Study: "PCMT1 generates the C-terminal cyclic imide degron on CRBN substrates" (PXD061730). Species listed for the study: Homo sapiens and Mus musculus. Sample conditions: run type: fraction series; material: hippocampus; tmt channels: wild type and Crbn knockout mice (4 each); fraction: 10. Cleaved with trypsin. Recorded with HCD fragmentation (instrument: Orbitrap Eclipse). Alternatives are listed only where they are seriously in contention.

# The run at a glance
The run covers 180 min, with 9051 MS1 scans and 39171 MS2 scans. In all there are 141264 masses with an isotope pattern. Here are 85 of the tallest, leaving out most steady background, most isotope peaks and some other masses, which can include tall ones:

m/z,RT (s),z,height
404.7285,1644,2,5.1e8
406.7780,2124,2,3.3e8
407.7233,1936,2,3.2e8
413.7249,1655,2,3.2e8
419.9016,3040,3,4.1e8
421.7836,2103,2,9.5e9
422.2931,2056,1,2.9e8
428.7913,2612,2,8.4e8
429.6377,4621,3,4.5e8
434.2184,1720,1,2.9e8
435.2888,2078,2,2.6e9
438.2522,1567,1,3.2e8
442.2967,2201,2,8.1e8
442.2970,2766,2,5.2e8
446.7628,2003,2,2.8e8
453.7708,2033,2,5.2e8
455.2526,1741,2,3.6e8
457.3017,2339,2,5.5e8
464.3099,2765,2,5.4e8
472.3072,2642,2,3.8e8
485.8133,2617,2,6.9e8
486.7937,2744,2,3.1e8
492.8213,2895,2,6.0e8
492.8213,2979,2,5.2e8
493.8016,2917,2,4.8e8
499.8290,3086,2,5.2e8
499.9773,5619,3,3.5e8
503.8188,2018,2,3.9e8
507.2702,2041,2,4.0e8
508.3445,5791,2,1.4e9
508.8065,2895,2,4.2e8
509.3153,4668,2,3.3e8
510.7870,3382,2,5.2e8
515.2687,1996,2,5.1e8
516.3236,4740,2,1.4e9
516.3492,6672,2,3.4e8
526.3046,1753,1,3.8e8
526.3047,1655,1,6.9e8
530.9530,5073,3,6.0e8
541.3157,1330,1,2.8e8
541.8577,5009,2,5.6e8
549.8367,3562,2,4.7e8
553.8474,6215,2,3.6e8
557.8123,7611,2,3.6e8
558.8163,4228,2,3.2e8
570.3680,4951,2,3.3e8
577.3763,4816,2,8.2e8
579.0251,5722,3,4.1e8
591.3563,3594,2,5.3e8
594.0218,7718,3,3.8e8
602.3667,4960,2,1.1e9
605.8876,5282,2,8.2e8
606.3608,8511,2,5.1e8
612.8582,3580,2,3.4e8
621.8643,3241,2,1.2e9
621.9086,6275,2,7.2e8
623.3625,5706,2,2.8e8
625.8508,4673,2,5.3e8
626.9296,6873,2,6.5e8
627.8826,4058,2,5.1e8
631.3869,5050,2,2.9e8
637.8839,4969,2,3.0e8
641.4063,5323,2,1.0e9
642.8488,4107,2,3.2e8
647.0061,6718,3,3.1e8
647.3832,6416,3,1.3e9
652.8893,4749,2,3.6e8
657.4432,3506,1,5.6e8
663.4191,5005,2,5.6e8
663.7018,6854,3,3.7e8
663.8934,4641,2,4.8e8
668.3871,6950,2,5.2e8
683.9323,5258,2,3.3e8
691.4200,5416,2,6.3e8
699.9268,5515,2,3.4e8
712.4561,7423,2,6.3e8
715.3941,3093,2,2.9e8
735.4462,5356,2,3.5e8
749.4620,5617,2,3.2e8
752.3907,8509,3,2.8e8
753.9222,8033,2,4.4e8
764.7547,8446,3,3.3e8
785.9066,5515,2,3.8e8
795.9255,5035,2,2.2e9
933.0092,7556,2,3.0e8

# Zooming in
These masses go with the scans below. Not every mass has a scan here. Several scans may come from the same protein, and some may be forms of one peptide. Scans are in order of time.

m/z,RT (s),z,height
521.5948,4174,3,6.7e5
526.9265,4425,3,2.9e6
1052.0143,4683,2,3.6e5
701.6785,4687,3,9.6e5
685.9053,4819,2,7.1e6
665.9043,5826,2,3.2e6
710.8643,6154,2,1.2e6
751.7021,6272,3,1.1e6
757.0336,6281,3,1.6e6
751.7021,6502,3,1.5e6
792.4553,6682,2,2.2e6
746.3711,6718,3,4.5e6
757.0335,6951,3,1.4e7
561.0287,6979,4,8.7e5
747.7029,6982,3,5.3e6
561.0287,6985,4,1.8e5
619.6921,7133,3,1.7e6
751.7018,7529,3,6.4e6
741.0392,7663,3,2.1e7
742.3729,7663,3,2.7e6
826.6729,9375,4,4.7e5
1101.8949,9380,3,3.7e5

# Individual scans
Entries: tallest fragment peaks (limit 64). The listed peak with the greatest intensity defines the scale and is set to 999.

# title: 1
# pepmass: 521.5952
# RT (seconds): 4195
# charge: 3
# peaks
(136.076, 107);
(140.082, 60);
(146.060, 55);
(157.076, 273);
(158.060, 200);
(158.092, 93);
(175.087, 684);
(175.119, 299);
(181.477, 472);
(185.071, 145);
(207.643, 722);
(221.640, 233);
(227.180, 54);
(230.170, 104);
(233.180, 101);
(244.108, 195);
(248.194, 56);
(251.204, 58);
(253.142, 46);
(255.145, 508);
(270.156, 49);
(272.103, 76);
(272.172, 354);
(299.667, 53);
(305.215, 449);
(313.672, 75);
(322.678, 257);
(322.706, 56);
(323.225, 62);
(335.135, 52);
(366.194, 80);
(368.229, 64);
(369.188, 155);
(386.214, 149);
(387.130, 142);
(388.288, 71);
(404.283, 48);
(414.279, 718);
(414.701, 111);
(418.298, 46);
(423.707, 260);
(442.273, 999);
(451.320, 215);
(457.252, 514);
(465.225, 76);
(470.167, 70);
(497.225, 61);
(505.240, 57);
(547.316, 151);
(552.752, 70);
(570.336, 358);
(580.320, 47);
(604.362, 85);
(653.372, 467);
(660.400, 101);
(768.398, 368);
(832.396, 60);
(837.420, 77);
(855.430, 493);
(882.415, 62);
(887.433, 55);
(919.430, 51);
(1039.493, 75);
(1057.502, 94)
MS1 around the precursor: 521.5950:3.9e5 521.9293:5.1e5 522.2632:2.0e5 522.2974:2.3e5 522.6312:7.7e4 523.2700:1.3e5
Assignments: 442.273 [b_1+], 414.279 [a_1+], 457.252 [y_4+], 255.145 [y_2-NH3+], 855.430 [y_8-CH4SO+], 653.372 [y_6-CH4SO+], 305.215 [intact tag], 768.398 [y_7-CH4SO+], 570.336 [y_5+], 272.172 [y_2+], 175.119 [y_1+], 423.707 [b_4++], 322.678 [b_2++], 221.640 [b_1++], 369.188 [y_3-NH3+], 386.214 [y_3+], 414.701 [b_4-H2O++], 1057.502 [y_9-CH4SO+], 158.092 [y_1-NH3+], 366.194 [b_3++], 313.672 [b_2-H2O++], 497.225 [b_5++], 832.396 [y_7+], 919.430 [y_8+]
Assignment: (tmtpro)-HW(ox)SDM(ox)LANPR 90%
Protein: Synaptotagmin-1 (Syt1, P46096) (or a close relative)

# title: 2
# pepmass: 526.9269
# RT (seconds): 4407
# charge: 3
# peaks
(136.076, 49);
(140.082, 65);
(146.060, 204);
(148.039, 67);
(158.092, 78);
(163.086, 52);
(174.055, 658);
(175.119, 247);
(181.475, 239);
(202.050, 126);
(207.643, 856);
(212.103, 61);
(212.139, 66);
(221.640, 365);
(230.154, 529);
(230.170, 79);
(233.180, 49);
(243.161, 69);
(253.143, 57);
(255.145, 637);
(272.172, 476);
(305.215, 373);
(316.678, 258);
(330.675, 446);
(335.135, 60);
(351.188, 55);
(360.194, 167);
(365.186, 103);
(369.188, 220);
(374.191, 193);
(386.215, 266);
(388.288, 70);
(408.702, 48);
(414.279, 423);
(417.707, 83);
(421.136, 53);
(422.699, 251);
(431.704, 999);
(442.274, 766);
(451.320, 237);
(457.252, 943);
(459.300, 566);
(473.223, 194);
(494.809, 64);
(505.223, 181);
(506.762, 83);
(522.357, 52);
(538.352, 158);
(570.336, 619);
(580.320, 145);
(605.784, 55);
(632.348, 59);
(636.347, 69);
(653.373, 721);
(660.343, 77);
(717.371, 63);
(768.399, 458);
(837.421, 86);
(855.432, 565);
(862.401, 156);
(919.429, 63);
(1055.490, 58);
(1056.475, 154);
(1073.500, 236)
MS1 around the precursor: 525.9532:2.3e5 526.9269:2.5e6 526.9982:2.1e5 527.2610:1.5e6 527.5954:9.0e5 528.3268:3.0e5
Relative to scan 1, this peptide measures about 16.00 Da heavier. The peaks in common include scan 1's b_1+, b_1++, y_1+, y_2+, y_3+, y_4+, y_5+ and y_8+. Moved by the same mass, divided by the ion's charge: that scan's b_2++ to 330.675, b_3++ to 374.191, b_4++ to 431.704, b_5++ to 505.223.
Assignments: 431.704 [b_4++], 457.252 [y_4+], 442.274 [b_1+], 653.373 [y_6-CH4SO+], 255.145 [y_2-NH3+], 570.336 [y_5+], 855.432 [y_8-CH4SO+], 272.172 [y_2+], 768.399 [y_7-CH4SO+], 330.675 [b_2++], 414.279 [a_1+], 305.215 [intact tag], 221.640 [b_1++], 386.215 [y_3+], 422.699 [b_4-H2O++], 175.119 [y_1+], 1073.500 [y_9-CH4SO+], 369.188 [y_3-NH3+], 374.191 [b_3++], 505.223 [b_5++], 862.401 [b_4+], 365.186 [b_3-H2O++], 158.092 [y_1-NH3+], 660.343 [b_2+], 717.371 [y_6+], 919.429 [y_8+], 212.103 [internal NP], 632.348 [a_2+], 421.136 [internal W(diox)SD]
Assignment: (tmtpro)-HW(diox)SDM(ox)LANPR 90%
Protein: Synaptotagmin-1 (Syt1, P46096) (or a close relative)

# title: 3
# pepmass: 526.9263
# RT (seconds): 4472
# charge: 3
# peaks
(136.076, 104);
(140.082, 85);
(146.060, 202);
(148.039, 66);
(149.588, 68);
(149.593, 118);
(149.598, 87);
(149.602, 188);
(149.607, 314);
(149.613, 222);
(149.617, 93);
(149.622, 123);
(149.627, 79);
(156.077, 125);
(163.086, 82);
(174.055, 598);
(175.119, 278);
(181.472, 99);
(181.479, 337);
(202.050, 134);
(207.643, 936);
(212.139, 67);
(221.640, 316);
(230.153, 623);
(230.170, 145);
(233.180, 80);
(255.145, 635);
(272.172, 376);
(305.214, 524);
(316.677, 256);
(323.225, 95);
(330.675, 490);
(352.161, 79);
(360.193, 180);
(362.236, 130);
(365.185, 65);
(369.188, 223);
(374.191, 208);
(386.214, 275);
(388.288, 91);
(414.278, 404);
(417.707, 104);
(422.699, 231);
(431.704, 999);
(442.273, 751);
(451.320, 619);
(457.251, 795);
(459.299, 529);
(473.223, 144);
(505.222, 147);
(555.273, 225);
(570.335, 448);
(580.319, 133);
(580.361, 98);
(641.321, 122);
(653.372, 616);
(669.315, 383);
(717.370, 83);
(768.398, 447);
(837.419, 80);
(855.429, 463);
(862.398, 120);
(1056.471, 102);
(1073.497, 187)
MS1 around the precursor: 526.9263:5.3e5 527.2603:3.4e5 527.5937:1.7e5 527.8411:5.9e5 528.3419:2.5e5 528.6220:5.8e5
Same precursor as scan 2. The peaks in common include that scan's b_4++, b_5++, y_1+, y_2+, y_3+, y_4+, y_5+ and y_6+.
Assignments: 431.704 [b_4++], 457.251 [y_4+], 442.273 [b_1+], 255.145 [y_2-NH3+], 653.372 [y_6-CH4SO+], 305.214 [intact tag], 330.675 [b_2++], 855.429 [y_8-CH4SO+], 570.335 [y_5+], 768.398 [y_7-CH4SO+], 414.278 [a_1+], 272.172 [y_2+], 221.640 [b_1++], 175.119 [y_1+], 386.214 [y_3+], 422.699 [b_4-H2O++], 369.188 [y_3-NH3+], 374.191 [b_3++], 1073.497 [y_9-CH4SO+], 505.222 [b_5++], 862.398 [b_4+], 717.370 [y_6+], 365.185 [b_3-H2O++]
Assignment: (tmtpro)-HW(diox)SDM(ox)LANPR 90%
Protein: Synaptotagmin-1 (Syt1, P46096) (or a close relative)

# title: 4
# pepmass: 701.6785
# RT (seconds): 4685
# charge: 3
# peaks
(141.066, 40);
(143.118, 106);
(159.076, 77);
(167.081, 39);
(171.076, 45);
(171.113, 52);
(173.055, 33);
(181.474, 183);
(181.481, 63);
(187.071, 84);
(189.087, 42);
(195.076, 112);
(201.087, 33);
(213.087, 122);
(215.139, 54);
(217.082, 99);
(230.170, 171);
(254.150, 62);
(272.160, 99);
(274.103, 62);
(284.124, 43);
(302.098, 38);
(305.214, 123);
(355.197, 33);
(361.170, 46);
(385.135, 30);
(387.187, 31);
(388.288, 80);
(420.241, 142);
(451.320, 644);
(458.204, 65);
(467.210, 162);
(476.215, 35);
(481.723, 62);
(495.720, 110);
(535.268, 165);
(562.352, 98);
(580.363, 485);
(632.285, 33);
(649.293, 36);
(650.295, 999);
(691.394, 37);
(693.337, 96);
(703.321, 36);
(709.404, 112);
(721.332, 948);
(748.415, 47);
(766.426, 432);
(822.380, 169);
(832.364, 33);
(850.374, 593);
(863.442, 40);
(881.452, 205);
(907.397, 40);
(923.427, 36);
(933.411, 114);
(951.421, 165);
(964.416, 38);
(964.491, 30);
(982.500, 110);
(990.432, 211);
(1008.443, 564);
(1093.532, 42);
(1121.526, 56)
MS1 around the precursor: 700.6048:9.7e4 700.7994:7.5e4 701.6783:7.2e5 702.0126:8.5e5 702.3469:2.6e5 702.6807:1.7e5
Assignments: 650.295 [b_3+], 721.332 [b_4+], 451.320 [y_1+], 850.374 [b_5+], 1008.443 [b_7+], 580.363 [y_2+], 766.426 [y_4+], 990.432 [b_7-H2O+], 881.452 [y_5+], 822.380 [a_5+], 951.421 [b_6+], 535.268 [b_2+], 420.241 [b_1+], 305.214 [intact tag], 933.411 [b_6-H2O+], 709.404 [y_3+], 982.500 [y_6+], 143.118 [internal GL-CO], 217.082 [internal TD], 272.160 [internal TGL], 562.352 [y_2-H2O+], 693.337 [a_4+], 187.071 [internal DA], 159.076 [internal TG], 274.103 [internal TDG], 254.150 [internal TGL-H2O], 1121.526 [b_8+], 215.139 [internal LT], 171.113 [internal GL], 748.415 [y_4-H2O+], 189.087 [internal TD-CO], 1093.532 [a_8+], 863.442 [y_5-H2O+], 141.066 [internal TG-H2O], 302.098 [internal DDA], 691.394 [y_3-H2O+], 923.427 [a_6+], 703.321 [b_4-H2O+], 173.055 [internal DG], 201.087 [internal AE], 832.364 [b_5-H2O+], 632.285 [b_3-H2O+], 387.187 [internal GLTD], 964.491 [y_6-H2O+]
Assignment: (tmtpro)-DDDAETGLTDGEEK(tmtpro) 99%
Protein: Synaptotagmin-1 (Syt1, P46096)

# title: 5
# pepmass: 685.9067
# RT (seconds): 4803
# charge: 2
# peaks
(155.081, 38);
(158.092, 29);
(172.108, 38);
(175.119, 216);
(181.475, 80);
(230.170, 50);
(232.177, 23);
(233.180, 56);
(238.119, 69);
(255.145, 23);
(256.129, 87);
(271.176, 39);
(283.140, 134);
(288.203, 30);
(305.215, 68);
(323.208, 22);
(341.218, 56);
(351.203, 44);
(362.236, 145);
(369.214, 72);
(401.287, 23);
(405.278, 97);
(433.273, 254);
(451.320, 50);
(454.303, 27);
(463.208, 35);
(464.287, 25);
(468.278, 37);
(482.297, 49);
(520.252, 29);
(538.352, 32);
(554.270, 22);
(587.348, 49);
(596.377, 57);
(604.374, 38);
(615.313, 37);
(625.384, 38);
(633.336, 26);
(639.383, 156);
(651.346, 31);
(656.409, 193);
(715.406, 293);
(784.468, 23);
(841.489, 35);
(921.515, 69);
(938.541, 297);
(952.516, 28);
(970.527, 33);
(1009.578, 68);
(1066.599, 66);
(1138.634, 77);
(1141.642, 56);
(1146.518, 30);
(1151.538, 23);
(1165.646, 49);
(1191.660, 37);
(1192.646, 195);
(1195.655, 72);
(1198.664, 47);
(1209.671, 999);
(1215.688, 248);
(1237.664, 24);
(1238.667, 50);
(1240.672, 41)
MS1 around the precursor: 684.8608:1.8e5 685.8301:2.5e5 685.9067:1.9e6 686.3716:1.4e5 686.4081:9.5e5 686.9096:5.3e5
Assignments: 938.541 [y_9+], 715.406 [b_5+], 433.273 [b_2+], 175.119 [y_1+], 656.409 [y_6+], 639.383 [y_6-NH3+], 362.236 [b_1+], 283.140 [internal PGQ], 405.278 [a_2+], 256.129 [internal PGT], 369.214 [internal PGTI], 238.119 [internal PGT-H2O], 921.515 [y_9-NH3+], 1009.578 [y_10+], 305.215 [intact tag], 482.297 [internal PGTIL], 587.348 [b_4+], 271.176 [y_2-NH3+], 841.489 [y_8+], 970.527 [b_8+], 288.203 [y_2+], 158.092 [y_1-NH3+], 952.516 [b_8-H2O+], 401.287 [y_3+], 784.468 [y_7+]
Assignment: (tmtpro)-GAPGQPGTILR 99%
Protein: Host cell factor 1 (Hcfc1, Q61191)

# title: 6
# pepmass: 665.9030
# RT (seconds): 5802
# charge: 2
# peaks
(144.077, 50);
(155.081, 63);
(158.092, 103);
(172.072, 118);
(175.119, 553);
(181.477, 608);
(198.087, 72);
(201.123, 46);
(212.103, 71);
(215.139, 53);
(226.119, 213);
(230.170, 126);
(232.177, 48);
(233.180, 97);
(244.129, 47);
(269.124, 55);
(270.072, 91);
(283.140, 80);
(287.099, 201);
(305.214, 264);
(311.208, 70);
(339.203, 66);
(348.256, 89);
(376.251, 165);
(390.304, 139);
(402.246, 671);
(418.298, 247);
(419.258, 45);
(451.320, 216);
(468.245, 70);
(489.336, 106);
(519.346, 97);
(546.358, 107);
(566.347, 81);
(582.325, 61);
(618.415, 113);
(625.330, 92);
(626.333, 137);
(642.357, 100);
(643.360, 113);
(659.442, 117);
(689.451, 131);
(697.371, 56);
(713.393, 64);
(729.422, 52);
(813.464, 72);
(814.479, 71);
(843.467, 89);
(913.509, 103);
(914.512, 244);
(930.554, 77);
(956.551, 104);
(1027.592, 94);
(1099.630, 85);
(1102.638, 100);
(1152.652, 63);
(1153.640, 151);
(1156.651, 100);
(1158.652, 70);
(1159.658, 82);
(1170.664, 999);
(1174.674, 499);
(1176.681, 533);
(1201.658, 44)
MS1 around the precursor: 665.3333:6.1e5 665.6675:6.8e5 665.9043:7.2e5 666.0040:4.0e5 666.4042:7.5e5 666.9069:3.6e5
Assignments: 175.119 [y_1+], 305.214 [intact tag], 418.298 [b_1+], 390.304 [a_1+], 689.451 [b_4+], 618.415 [b_3+], 158.092 [y_1-NH3+], 913.509 [y_9+], 642.357 [y_6+], 519.346 [b_2+], 625.330 [y_6-NH3+], 713.393 [y_7+]
Assignment: (tmtpro)-ITVAPGALER 99%
Protein: Host cell factor 1 (Hcfc1, Q61191)

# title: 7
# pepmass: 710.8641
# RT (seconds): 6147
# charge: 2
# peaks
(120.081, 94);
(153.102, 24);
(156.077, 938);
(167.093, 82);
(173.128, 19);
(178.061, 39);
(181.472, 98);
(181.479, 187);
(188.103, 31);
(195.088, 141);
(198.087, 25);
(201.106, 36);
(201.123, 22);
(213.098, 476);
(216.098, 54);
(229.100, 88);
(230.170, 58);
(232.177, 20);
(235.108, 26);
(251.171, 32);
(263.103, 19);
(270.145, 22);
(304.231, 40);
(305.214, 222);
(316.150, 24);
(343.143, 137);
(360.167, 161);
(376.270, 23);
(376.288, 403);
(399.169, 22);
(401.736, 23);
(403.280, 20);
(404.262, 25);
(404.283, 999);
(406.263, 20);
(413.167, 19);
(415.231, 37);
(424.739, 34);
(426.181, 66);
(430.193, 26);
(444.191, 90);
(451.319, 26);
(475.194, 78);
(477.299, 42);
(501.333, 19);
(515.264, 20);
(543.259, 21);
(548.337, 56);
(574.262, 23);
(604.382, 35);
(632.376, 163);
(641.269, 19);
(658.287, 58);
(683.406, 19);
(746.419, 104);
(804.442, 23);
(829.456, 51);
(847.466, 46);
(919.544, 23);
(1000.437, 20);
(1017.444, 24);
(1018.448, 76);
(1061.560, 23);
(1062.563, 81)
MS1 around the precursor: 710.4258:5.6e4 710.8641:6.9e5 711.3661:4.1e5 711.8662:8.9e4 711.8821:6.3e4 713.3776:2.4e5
Assignments: 404.283 [b_1+], 156.077 [y_1+], 213.098 [y_2+], 376.288 [a_1+], 305.214 [intact tag], 632.376 [b_3+], 360.167 [y_3+], 195.088 [y_2-H2O+], 343.143 [internal PMN], 746.419 [b_4+], 120.081 [imm F], 444.191 [internal PMNT], 229.100 [internal PM], 475.194 [y_4+], 658.287 [internal PMNTVD], 216.098 [internal NT], 829.456 [b_5-H2O+], 847.466 [b_5+], 201.106 [internal PM-CO], 604.382 [a_3+], 188.103 [internal NT-CO], 430.193 [internal NTVD], 235.108 [internal DF-CO], 198.087 [internal NT-H2O], 1017.444 [y_9+], 316.150 [internal TVD], 1061.560 [b_7+], 574.262 [y_5+], 201.123 [internal TV], 543.259 [internal PMNTV], 263.103 [internal DF], 173.128 [internal TV-CO], 501.333 [b_2+]
Assignment: (tmtpro)-VPMNTVDFGH 99%
Protein: Synaptotagmin-1 (Syt1, P46096)

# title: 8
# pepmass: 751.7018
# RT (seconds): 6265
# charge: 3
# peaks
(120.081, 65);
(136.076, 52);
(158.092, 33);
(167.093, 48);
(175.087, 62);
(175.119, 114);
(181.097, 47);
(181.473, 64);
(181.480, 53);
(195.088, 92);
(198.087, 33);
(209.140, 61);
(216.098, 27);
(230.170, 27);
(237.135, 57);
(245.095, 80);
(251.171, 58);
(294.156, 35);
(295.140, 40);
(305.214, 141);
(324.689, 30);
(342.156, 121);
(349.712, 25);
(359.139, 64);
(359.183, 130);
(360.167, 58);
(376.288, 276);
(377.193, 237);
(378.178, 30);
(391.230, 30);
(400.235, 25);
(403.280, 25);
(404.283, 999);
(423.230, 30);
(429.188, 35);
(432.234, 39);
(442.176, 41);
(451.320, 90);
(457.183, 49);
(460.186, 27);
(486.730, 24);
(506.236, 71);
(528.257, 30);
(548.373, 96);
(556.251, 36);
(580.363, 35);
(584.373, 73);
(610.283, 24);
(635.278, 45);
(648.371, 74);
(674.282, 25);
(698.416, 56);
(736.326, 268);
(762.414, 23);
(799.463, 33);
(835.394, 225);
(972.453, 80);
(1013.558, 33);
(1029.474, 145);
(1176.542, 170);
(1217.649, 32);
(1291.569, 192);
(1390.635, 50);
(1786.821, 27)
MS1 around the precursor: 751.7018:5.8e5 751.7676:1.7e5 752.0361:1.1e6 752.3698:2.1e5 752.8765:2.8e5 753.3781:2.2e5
Assignments: 404.283 [b_1+], 376.288 [a_1+], 736.326 [y_5+], 377.193 [y_2+], 835.394 [y_6+], 1291.569 [y_10+], 1176.542 [y_9+], 1029.474 [y_8+], 305.214 [intact tag], 359.183 [y_2-H2O+], 342.156 [internal FGH], 175.119 [y_1+], 195.088 [internal GH], 245.095 [internal PM(ox)], 972.453 [y_7+], 648.371 [b_3+], 584.373 [b_3-CH4SO+], 506.236 [y_3+], 120.081 [imm F], 359.139 [internal PM(ox)N], 209.140 [internal HV-CO], 360.167 [y_2-NH3+], 237.135 [internal HV], 698.416 [b_4-CH4SO+], 1390.635 [y_11+], 457.183 [internal DFGH], 167.093 [internal GH-CO], 635.278 [y_4+], 294.156 [internal GHV], 158.092 [y_1-NH3+], 198.087 [internal NT-H2O], 1013.558 [b_7-CH4SO+], 799.463 [b_5-CH4SO+], 1217.649 [b_9-CH4SO+], 460.186 [internal PM(ox)NT], 216.098 [internal NT], 674.282 [internal PM(ox)NTVD], 486.730 [y_7++], 762.414 [b_4+]
Assignment: (tmtpro)-VPM(ox)NTVDFGHVTEEW(ox)R 85%; or other 15%
Protein: Synaptotagmin-1 (Syt1, P46096)

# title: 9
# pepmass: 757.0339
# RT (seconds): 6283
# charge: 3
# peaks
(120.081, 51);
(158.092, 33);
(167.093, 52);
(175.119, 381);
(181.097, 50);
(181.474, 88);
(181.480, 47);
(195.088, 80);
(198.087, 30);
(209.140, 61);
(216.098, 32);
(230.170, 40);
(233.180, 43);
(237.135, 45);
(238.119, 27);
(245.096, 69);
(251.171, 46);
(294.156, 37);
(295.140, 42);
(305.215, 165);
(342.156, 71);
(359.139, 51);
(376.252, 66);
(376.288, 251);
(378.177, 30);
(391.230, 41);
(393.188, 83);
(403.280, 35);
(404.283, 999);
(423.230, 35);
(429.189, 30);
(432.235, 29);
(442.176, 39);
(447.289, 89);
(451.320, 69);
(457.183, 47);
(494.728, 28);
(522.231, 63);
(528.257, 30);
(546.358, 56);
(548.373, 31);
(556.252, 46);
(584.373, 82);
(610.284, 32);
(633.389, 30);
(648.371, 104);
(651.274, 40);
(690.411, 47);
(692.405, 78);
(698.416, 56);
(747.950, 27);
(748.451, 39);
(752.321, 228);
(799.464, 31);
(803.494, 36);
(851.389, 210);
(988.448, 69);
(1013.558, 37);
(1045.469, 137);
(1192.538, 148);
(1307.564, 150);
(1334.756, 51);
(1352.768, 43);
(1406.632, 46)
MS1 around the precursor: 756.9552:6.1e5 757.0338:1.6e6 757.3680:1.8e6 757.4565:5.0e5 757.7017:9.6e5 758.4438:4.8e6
Relative to scan 8, this peptide measures about 16.00 Da heavier. Recurring here: scan 8's b_1+, b_3+ and y_1+. Shifted by that mass: that scan's y_2+ to 393.188, y_3+ to 522.231, y_4+ to 651.274, y_5+ to 752.321, y_6+ to 851.389.
Assignments: 404.283 [b_1+], 175.119 [y_1+], 376.288 [a_1+], 752.321 [y_5+], 851.389 [y_6+], 305.215 [intact tag], 1307.564 [y_10+], 1192.538 [y_9+], 1045.469 [y_8+], 648.371 [b_3+], 393.188 [y_2+], 584.373 [b_3-CH4SO+], 195.088 [internal GH], 342.156 [internal FGH], 245.096 [internal PM(ox)], 988.448 [y_7+], 522.231 [y_3+], 209.140 [internal HV-CO], 698.416 [b_4-CH4SO+], 167.093 [internal GH-CO], 120.081 [imm F], 359.139 [internal PM(ox)N], 457.183 [internal DFGH], 1406.632 [y_11+], 237.135 [internal HV], 651.274 [y_4+], 1013.558 [b_7-CH4SO+], 294.156 [internal GHV], 158.092 [y_1-NH3+], 216.098 [internal NT], 799.464 [b_5-CH4SO+], 198.087 [internal NT-H2O], 494.728 [y_7++]
Assignment: (tmtpro)-VPM(ox)NTVDFGHVTEEW(diox)R 85%; or other 15%
Protein: Synaptotagmin-1 (Syt1, P46096)

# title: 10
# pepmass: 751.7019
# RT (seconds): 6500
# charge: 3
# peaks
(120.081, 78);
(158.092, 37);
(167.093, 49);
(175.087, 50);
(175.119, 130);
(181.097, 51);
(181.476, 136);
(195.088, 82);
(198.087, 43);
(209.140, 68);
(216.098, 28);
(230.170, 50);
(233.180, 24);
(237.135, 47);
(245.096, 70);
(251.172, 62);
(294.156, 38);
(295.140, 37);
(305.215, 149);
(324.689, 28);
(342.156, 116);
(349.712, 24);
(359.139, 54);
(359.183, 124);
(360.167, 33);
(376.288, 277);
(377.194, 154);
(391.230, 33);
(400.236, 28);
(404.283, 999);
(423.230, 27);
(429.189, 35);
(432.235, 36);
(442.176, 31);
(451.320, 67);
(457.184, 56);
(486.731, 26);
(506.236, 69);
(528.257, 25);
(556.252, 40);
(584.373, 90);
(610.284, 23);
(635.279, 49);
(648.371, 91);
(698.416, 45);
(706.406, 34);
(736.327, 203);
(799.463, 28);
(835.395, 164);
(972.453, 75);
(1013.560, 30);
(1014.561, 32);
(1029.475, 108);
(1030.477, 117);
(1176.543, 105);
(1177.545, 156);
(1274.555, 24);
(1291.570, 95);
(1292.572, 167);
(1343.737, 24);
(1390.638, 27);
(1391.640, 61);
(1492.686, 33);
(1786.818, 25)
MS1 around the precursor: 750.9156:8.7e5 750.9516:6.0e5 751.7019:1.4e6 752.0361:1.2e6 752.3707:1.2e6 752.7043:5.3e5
The same precursor as scan 8, but 4 min later. The peaks in common include that scan's y_5+, y_6+, y_7+, y_7++, y_8+, y_9+, y_10+ and y_11+.
Assignments: 404.283 [b_1+], 376.288 [a_1+], 736.327 [y_5+], 835.395 [y_6+], 377.194 [y_2+], 305.215 [intact tag], 175.119 [y_1+], 359.183 [y_2-H2O+], 1030.477 [y_8+ isotope], 342.156 [internal FGH], 1029.475 [y_8+], 1176.543 [y_9+], 1291.570 [y_10+], 648.371 [b_3+], 584.373 [b_3-CH4SO+], 195.088 [internal GH], 120.081 [imm F], 972.453 [y_7+], 245.096 [internal PM(ox)], 506.236 [y_3+], 209.140 [internal HV-CO], 457.184 [internal DFGH], 359.139 [internal PM(ox)N], 167.093 [internal GH-CO], 635.279 [y_4+], 237.135 [internal HV], 698.416 [b_4-CH4SO+], 198.087 [internal NT-H2O], 294.156 [internal GHV], 158.092 [y_1-NH3+], 360.167 [y_2-NH3+], 1014.561 [b_7-CH4SO+ isotope], 1013.560 [b_7-CH4SO+], 216.098 [internal NT], 799.463 [b_5-CH4SO+], 1390.638 [y_11+], 486.731 [y_7++], 1274.555 [y_10-NH3+]
Assignment: (tmtpro)-VPM(ox)NTVDFGHVTEEW(ox)R 85%; or other 15%
Protein: Synaptotagmin-1 (Syt1, P46096)

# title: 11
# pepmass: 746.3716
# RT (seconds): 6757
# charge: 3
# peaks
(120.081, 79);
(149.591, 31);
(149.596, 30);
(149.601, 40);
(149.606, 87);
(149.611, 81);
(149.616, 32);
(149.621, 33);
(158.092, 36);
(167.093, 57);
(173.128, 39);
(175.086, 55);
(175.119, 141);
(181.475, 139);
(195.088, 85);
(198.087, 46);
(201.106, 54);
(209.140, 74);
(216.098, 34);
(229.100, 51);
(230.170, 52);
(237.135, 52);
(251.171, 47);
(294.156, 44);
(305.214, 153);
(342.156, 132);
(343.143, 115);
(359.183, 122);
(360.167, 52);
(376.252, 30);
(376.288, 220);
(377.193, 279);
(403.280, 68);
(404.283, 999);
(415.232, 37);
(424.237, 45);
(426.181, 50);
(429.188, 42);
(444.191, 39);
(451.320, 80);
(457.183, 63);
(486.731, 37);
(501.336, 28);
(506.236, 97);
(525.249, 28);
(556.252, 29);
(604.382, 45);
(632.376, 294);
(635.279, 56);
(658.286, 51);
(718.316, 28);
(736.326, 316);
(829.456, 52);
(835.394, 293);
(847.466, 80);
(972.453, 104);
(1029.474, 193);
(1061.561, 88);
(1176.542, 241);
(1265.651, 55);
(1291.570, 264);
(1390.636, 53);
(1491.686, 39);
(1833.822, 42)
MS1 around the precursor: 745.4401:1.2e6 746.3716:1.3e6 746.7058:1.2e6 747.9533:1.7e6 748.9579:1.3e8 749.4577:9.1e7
Against scan 8, this peptide measures about 15.99 Da lighter. Recurring here: that scan's y_5+, y_6+, y_7+, y_7++, y_8+, y_9+, y_10+ and y_11+. Shifted by that mass: that scan's b_3+ to 632.376.
Assignments: 404.283 [b_1+], 736.326 [y_5+], 632.376 [b_3+], 835.394 [y_6+], 377.193 [y_2+], 1291.570 [y_10+], 1176.542 [y_9+], 376.288 [a_1+], 1029.474 [y_8+], 305.214 [intact tag], 175.119 [y_1+], 342.156 [internal FGH], 359.183 [y_2-H2O+], 343.143 [internal PMN], 972.453 [y_7+], 506.236 [y_3+], 1061.561 [b_7+], 195.088 [internal GH], 847.466 [b_5+], 120.081 [imm F], 209.140 [internal HV-CO], 457.183 [internal DFGH], 167.093 [internal GH-CO], 635.279 [y_4+], 1265.651 [b_9+], 201.106 [internal PM-CO], 1390.636 [y_11+], 360.167 [y_2-NH3+], 237.135 [internal HV], 829.456 [b_5-H2O+], 229.100 [internal PM], 658.286 [internal PMNTVD], 198.087 [internal NT-H2O], 604.382 [a_3+], 294.156 [internal GHV], 1833.822 [y_15+], 1491.686 [y_12+], 444.191 [internal PMNT], 486.731 [y_7++], 158.092 [y_1-NH3+], 216.098 [internal NT], 501.336 [b_2+], 718.316 [y_5-H2O+]
Assignment: (tmtpro)-VPMNTVDFGHVTEEW(ox)R 90%
Protein: Synaptotagmin-1 (Syt1, P46096)

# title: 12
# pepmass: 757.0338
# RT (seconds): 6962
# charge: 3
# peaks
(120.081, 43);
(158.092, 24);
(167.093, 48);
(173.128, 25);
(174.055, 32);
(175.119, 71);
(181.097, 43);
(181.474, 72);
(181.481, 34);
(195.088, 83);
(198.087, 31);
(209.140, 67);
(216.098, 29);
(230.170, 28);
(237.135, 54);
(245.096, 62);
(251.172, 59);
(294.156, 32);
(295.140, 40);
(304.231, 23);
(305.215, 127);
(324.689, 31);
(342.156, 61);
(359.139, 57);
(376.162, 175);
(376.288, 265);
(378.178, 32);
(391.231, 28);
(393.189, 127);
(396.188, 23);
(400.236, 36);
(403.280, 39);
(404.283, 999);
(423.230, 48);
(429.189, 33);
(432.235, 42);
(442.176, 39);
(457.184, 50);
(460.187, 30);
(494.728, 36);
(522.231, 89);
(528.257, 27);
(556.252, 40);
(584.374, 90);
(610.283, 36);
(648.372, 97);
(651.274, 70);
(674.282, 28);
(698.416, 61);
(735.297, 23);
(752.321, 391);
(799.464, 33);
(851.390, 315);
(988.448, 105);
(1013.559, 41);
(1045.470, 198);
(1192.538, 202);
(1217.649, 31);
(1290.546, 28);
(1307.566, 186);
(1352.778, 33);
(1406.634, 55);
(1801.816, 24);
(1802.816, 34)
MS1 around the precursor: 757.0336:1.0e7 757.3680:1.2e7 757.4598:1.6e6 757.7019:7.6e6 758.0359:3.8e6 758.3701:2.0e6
The same precursor as scan 9, but 11 min later. The peaks in common include that scan's y_5+, y_6+, y_7+, y_7++, y_8+, y_9+, y_10+ and y_11+.
Assignments: 404.283 [b_1+], 752.321 [y_5+], 851.390 [y_6+], 376.288 [a_1+], 1192.538 [y_9+], 1045.470 [y_8+], 1307.566 [y_10+], 376.162 [y_2-NH3+], 393.189 [y_2+], 305.215 [intact tag], 988.448 [y_7+], 648.372 [b_3+], 584.374 [b_3-CH4SO+], 522.231 [y_3+], 195.088 [internal GH], 175.119 [y_1+], 651.274 [y_4+], 209.140 [internal HV-CO], 245.096 [internal PM(ox)], 342.156 [internal FGH], 698.416 [b_4-CH4SO+], 359.139 [internal PM(ox)N], 1406.634 [y_11+], 237.135 [internal HV], 457.184 [internal DFGH], 167.093 [internal GH-CO], 120.081 [imm F], 1013.559 [b_7-CH4SO+], 494.728 [y_7++], 1802.816 [y_15-CH4SO+ isotope], 799.464 [b_5-CH4SO+], 294.156 [internal GHV], 198.087 [internal NT-H2O], 1217.649 [b_9-CH4SO+], 460.187 [internal PM(ox)NT], 216.098 [internal NT], 1290.546 [y_10-NH3+], 674.282 [internal PM(ox)NTVD], 1801.816 [y_15-CH4SO+], 158.092 [y_1-NH3+], 735.297 [y_5-NH3+]
Assignment: (tmtpro)-VPM(ox)NTVDFGHVTEEW(diox)R 85%; or other 15%
Protein: Synaptotagmin-1 (Syt1, P46096)

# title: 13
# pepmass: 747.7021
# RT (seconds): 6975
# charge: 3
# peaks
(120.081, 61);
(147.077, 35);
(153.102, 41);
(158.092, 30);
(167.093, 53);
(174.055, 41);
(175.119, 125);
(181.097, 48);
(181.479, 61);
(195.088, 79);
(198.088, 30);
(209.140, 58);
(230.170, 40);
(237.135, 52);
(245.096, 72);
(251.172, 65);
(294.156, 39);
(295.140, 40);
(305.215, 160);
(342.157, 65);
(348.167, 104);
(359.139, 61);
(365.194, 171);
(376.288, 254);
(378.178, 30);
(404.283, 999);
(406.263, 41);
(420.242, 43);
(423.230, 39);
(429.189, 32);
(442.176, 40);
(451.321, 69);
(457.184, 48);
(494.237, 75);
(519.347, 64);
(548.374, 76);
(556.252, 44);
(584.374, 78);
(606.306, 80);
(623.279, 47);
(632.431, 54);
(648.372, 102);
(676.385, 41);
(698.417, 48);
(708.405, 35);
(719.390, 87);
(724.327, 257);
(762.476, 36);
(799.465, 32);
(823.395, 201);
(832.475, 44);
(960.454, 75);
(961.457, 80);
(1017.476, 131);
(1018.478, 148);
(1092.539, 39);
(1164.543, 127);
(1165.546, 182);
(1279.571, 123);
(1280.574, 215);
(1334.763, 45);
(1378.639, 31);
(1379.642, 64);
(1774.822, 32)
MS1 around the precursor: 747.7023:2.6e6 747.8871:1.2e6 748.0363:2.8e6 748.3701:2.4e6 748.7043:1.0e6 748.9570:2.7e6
Against scan 8, this peptide measures about 12.00 Da lighter. Shared peaks include that scan's b_1+, b_3+ and y_1+. Moved by the same mass: that scan's y_2+ to 365.194, y_3+ to 494.237, y_4+ to 623.279, y_5+ to 724.327, y_6+ to 823.395.
Assignments: 404.283 [b_1+], 724.327 [y_5+], 376.288 [a_1+], 823.395 [y_6+], 1165.546 [y_9+ isotope], 365.194 [y_2+], 305.215 [intact tag], 1018.478 [y_8+ isotope], 1017.476 [y_8+], 1164.543 [y_9+], 175.119 [y_1+], 1279.571 [y_10+], 348.167 [y_2-NH3+], 648.372 [b_3+], 961.457 [y_7+ isotope], 195.088 [internal GH], 584.374 [b_3-CH4SO+], 494.237 [y_3+], 960.454 [y_7+], 245.096 [internal PM(ox)], 342.157 [internal FGH], 120.081 [imm F], 359.139 [internal PM(ox)N], 209.140 [internal HV-CO], 167.093 [internal GH-CO], 237.135 [internal HV], 698.417 [b_4-CH4SO+], 457.184 [internal DFGH], 623.279 [y_4+], 294.156 [internal GHV], 799.465 [b_5-CH4SO+], 1378.639 [y_11+], 158.092 [y_1-NH3+]
Assignment: (tmtpro)-VPM(ox)NTVDFGHVTEEW(kyn)R 85%; or other 15%
Protein: Synaptotagmin-1 (Syt1, P46096)

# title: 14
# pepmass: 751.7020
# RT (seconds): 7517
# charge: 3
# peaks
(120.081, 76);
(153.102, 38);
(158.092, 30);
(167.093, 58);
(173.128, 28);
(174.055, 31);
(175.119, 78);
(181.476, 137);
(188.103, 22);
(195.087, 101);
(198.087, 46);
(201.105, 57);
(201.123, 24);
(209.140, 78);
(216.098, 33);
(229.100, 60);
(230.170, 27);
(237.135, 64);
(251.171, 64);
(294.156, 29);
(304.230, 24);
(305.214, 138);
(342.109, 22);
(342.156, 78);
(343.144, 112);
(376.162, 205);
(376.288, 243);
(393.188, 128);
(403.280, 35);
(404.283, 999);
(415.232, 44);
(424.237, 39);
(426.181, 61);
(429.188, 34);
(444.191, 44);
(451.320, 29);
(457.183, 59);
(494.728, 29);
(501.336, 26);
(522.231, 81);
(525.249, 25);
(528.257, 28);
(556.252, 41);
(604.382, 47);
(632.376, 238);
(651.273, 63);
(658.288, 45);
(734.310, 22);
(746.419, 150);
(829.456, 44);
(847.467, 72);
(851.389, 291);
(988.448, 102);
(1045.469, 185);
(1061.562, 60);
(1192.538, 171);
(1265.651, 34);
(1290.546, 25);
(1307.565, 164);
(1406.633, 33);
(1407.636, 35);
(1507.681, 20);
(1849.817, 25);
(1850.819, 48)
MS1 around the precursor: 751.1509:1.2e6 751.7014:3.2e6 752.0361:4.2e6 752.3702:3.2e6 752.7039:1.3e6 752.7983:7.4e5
Relative to scan 12, this peptide measures about 16.00 Da lighter. The peaks in common include that scan's y_4+, y_6+, y_7+, y_7++, y_8+, y_9+, y_10+ and y_11+. Shifted by that mass: that scan's b_3+ to 632.376.
Assignments: 404.283 [b_1+], 851.389 [y_6+], 376.288 [a_1+], 632.376 [b_3+], 376.162 [y_2-NH3+], 1045.469 [y_8+], 1192.538 [y_9+], 1307.565 [y_10+], 746.419 [b_4+], 305.214 [intact tag], 393.188 [y_2+], 343.144 [internal PMN], 988.448 [y_7+], 195.087 [internal GH], 522.231 [y_3+], 175.119 [y_1+], 342.156 [internal FGH], 209.140 [internal HV-CO], 120.081 [imm F], 847.467 [b_5+], 237.135 [internal HV], 651.273 [y_4+], 1061.562 [b_7+], 229.100 [internal PM], 457.183 [internal DFGH], 167.093 [internal GH-CO], 201.105 [internal PM-CO], 1850.819 [y_15+ isotope], 604.382 [a_3+], 198.087 [internal NT-H2O], 658.288 [internal PMNTVD], 444.191 [internal PMNT], 829.456 [b_5-H2O+], 1407.636 [y_11+ isotope], 1265.651 [b_9+], 216.098 [internal NT], 1406.633 [y_11+], 158.092 [y_1-NH3+], 494.728 [y_7++], 294.156 [internal GHV], 173.128 [internal TV-CO], 501.336 [b_2+], 1849.817 [y_15+], 1290.546 [y_10-NH3+], 201.123 [internal TV], 188.103 [internal NT-CO], 734.310 [y_5-H2O+], 1507.681 [y_12+]
Assignment: (tmtpro)-VPMNTVDFGHVTEEW(diox)R 90%
Protein: Synaptotagmin-1 (Syt1, P46096)

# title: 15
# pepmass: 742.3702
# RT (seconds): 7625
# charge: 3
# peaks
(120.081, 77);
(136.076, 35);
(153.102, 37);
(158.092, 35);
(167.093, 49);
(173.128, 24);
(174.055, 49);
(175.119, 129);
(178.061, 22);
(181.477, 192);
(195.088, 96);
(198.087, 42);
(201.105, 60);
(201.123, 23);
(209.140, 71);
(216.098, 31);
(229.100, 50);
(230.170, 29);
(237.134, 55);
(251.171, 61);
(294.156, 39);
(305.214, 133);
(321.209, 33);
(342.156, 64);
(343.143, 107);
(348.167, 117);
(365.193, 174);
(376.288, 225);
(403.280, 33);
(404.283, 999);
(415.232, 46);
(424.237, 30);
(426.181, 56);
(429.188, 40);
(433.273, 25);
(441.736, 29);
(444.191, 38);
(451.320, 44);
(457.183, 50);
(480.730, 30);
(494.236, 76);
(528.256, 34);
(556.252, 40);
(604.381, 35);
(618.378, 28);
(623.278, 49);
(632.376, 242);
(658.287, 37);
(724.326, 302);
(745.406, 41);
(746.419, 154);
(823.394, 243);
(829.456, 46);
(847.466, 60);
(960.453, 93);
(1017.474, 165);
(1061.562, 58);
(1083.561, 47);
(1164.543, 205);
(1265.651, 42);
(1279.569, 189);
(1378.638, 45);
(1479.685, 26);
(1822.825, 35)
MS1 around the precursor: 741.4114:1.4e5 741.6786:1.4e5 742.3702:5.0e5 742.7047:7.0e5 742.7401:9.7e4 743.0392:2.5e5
Relative to scan 13, this peptide measures about 16.00 Da lighter. The peaks in common include that scan's y_4+, y_5+, y_6+, y_7+, y_8+, y_9+, y_10+ and y_11+. Moved by the same mass: that scan's b_3+ to 632.376.
Assignments: 404.283 [b_1+], 724.326 [y_5+], 823.394 [y_6+], 632.376 [b_3+], 376.288 [a_1+], 1164.543 [y_9+], 1279.569 [y_10+], 365.193 [y_2+], 1017.474 [y_8+], 746.419 [b_4+], 305.214 [intact tag], 175.119 [y_1+], 348.167 [y_2-NH3+], 343.143 [internal PMN], 195.088 [internal GH], 960.453 [y_7+], 120.081 [imm F], 494.236 [y_3+], 209.140 [internal HV-CO], 342.156 [internal FGH], 847.466 [b_5+], 201.105 [internal PM-CO], 1061.562 [b_7+], 237.134 [internal HV], 229.100 [internal PM], 457.183 [internal DFGH], 167.093 [internal GH-CO], 623.278 [y_4+], 829.456 [b_5-H2O+], 1378.638 [y_11+], 198.087 [internal NT-H2O], 1265.651 [b_9+], 294.156 [internal GHV], 444.191 [internal PMNT], 658.287 [internal PMNTVD], 158.092 [y_1-NH3+], 604.381 [a_3+], 216.098 [internal NT], 480.730 [y_7++], 1479.685 [y_12+], 173.128 [internal TV-CO], 201.123 [internal TV]
Assignment: (tmtpro)-VPMNTVDFGHVTEEW(kyn)R 90%
Protein: Synaptotagmin-1 (Syt1, P46096)

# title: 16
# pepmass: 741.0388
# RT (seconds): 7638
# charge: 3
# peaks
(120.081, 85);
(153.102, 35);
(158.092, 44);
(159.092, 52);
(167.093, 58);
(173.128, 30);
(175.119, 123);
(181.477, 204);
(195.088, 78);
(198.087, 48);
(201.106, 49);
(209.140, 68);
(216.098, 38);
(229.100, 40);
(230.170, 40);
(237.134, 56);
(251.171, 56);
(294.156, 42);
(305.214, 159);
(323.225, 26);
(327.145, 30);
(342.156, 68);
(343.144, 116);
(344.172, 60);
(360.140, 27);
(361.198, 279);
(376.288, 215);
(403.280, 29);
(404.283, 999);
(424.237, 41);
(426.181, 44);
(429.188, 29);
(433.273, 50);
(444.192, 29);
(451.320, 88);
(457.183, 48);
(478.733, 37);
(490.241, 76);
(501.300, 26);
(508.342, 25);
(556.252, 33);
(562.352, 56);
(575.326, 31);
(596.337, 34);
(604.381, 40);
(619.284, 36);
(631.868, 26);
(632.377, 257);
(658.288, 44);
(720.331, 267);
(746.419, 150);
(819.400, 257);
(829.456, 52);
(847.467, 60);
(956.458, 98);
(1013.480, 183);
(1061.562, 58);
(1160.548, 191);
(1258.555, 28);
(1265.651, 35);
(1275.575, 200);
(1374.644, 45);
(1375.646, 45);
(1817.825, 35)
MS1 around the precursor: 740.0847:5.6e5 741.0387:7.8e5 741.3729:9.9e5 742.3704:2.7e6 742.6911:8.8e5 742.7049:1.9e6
Compared with scan 15, the neutral mass is about 3.99 Da lighter. Shared peaks include scan 15's b_1+, b_3+, b_4+, b_5+, b_7+, b_9+ and y_1+. Moved by the same mass: scan 15's y_2+ to 361.198, y_3+ to 490.241, y_4+ to 619.284, y_5+ to 720.331, y_6+ to 819.400.
Assignments: 404.283 [b_1+], 361.198 [y_2+], 720.331 [y_5+], 632.377 [b_3+], 819.400 [y_6+], 376.288 [a_1+], 1275.575 [y_10+], 1160.548 [y_9+], 1013.480 [y_8+], 305.214 [intact tag], 746.419 [b_4+], 175.119 [y_1+], 343.144 [internal PMN], 956.458 [y_7+], 120.081 [imm F], 195.088 [internal GH], 490.241 [y_3+], 342.156 [internal FGH], 209.140 [internal HV-CO], 344.172 [y_2-NH3+], 847.467 [b_5+], 167.093 [internal GH-CO], 1061.562 [b_7+], 237.134 [internal HV], 159.092 [imm W], 829.456 [b_5-H2O+], 201.106 [internal PM-CO], 457.183 [internal DFGH], 198.087 [internal NT-H2O], 1375.646 [y_11+ isotope], 1374.644 [y_11+], 658.288 [internal PMNTVD], 158.092 [y_1-NH3+], 294.156 [internal GHV], 229.100 [internal PM], 604.381 [a_3+], 216.098 [internal NT], 478.733 [y_7++], 619.284 [y_4+], 1265.651 [b_9+], 1817.825 [y_15+], 444.192 [internal PMNT], 1258.555 [y_10-NH3+], 360.140 [internal TEE]
Assignment: (tmtpro)-VPMNTVDFGHVTEEWR 99%
Protein: Synaptotagmin-1 (Syt1, P46096)

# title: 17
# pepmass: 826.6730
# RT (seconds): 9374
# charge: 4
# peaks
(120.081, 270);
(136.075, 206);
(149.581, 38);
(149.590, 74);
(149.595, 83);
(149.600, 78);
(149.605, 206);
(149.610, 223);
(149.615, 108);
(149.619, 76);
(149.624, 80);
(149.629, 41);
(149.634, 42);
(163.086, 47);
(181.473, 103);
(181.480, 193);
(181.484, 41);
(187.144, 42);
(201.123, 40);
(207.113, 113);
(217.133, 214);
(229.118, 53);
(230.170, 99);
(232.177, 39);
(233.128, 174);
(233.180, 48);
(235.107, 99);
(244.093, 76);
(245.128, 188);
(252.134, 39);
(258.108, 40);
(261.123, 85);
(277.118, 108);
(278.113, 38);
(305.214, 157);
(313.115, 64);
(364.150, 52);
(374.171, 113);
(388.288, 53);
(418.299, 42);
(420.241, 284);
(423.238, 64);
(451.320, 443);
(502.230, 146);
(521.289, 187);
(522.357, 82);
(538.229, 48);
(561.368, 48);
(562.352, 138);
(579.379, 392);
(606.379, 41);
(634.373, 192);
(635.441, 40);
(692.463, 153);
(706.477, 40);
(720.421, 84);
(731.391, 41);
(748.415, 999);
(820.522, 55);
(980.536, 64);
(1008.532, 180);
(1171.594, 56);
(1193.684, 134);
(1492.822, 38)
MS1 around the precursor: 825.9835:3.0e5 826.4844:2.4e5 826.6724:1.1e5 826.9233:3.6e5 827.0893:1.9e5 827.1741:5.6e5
Assignments: 748.415 [b_4+], 451.320 [y_1+], 579.379 [y_2+], 420.241 [b_1+], 120.081 [imm F], 217.133 [internal PF-CO], 136.075 [imm Y], 634.373 [b_3+], 245.128 [internal PF], 521.289 [b_2+], 1008.532 [b_6+], 233.128 [internal PY-CO], 305.214 [intact tag], 692.463 [y_3+], 502.230 [internal PFEQ], 562.352 [y_2-NH3+], 1193.684 [y_7+], 207.113 [internal SF-CO], 374.171 [internal PFE], 277.118 [internal FE], 235.107 [internal SF], 261.123 [internal PY], 720.421 [a_4+], 244.093 [internal NE], 980.536 [a_6+], 1171.594 [b_7+], 820.522 [y_4+], 229.118 [internal EV], 364.150 [internal ESF], 561.368 [y_2-H2O+], 538.229 [internal NPYY], 606.379 [a_3+], 731.391 [b_4-NH3+], 201.123 [internal EV-CO], 258.108 [internal EQ], 278.113 [internal YN]
Assignment: (tmtpro)-N(deam)TLNPYYNESFSFEVPFEQIQK(tmtpro) 99%
Protein: Synaptotagmin-1 (Syt1, P46096)

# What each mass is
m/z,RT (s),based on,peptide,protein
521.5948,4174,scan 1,(tmtpro)-HW(ox)SDM(ox)LANPR,Syt1 (or a close relative)
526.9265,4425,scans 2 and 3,(tmtpro)-HW(diox)SDM(ox)LANPR,Syt1 (or a close relative)
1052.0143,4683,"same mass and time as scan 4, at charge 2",(tmtpro)-DDDAETGLTDGEEK(tmtpro),Syt1
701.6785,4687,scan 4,(tmtpro)-DDDAETGLTDGEEK(tmtpro),Syt1
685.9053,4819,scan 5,(tmtpro)-GAPGQPGTILR,Hcfc1
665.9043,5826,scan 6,(tmtpro)-ITVAPGALER,Hcfc1
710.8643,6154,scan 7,(tmtpro)-VPMNTVDFGH,Syt1
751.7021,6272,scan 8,(tmtpro)-VPM(ox)NTVDFGHVTEEW(ox)R,Syt1
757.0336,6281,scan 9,(tmtpro)-VPM(ox)NTVDFGHVTEEW(diox)R,Syt1
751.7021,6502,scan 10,(tmtpro)-VPM(ox)NTVDFGHVTEEW(ox)R,Syt1
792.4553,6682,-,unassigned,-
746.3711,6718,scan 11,(tmtpro)-VPMNTVDFGHVTEEW(ox)R,Syt1
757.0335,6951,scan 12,(tmtpro)-VPM(ox)NTVDFGHVTEEW(diox)R,Syt1
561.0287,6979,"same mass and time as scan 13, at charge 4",(tmtpro)-VPM(ox)NTVDFGHVTEEW(kyn)R,Syt1
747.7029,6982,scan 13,(tmtpro)-VPM(ox)NTVDFGHVTEEW(kyn)R,Syt1
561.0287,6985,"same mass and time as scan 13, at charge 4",(tmtpro)-VPM(ox)NTVDFGHVTEEW(kyn)R,Syt1
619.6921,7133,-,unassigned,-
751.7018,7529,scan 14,(tmtpro)-VPMNTVDFGHVTEEW(diox)R,Syt1
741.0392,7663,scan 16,(tmtpro)-VPMNTVDFGHVTEEWR,Syt1
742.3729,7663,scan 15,(tmtpro)-VPMNTVDFGHVTEEW(kyn)R,Syt1
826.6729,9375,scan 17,(tmtpro)-N(deam)TLNPYYNESFSFEVPFEQIQK(tmtpro),Syt1
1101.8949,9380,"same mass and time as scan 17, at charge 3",(tmtpro)-N(deam)TLNPYYNESFSFEVPFEQIQK(tmtpro),Syt1

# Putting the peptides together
- Scans 1, 2, 3, 4, 7, 8, 9, 10, 11, 12, 13, 14, 15, 16 and 17: 5 peptides of Synaptotagmin-1 (Syt1, P46096). These scans cover residues 120-133, 245-260, 333-354 and 389-398 of its 421 residues. 1 of the peptides could also come from a close relative.
- Scans 5 and 6: 2 peptides of Host cell factor 1 (Hcfc1, Q61191). These scans cover residues 837-847 and 1147-1156 of its 2045 residues.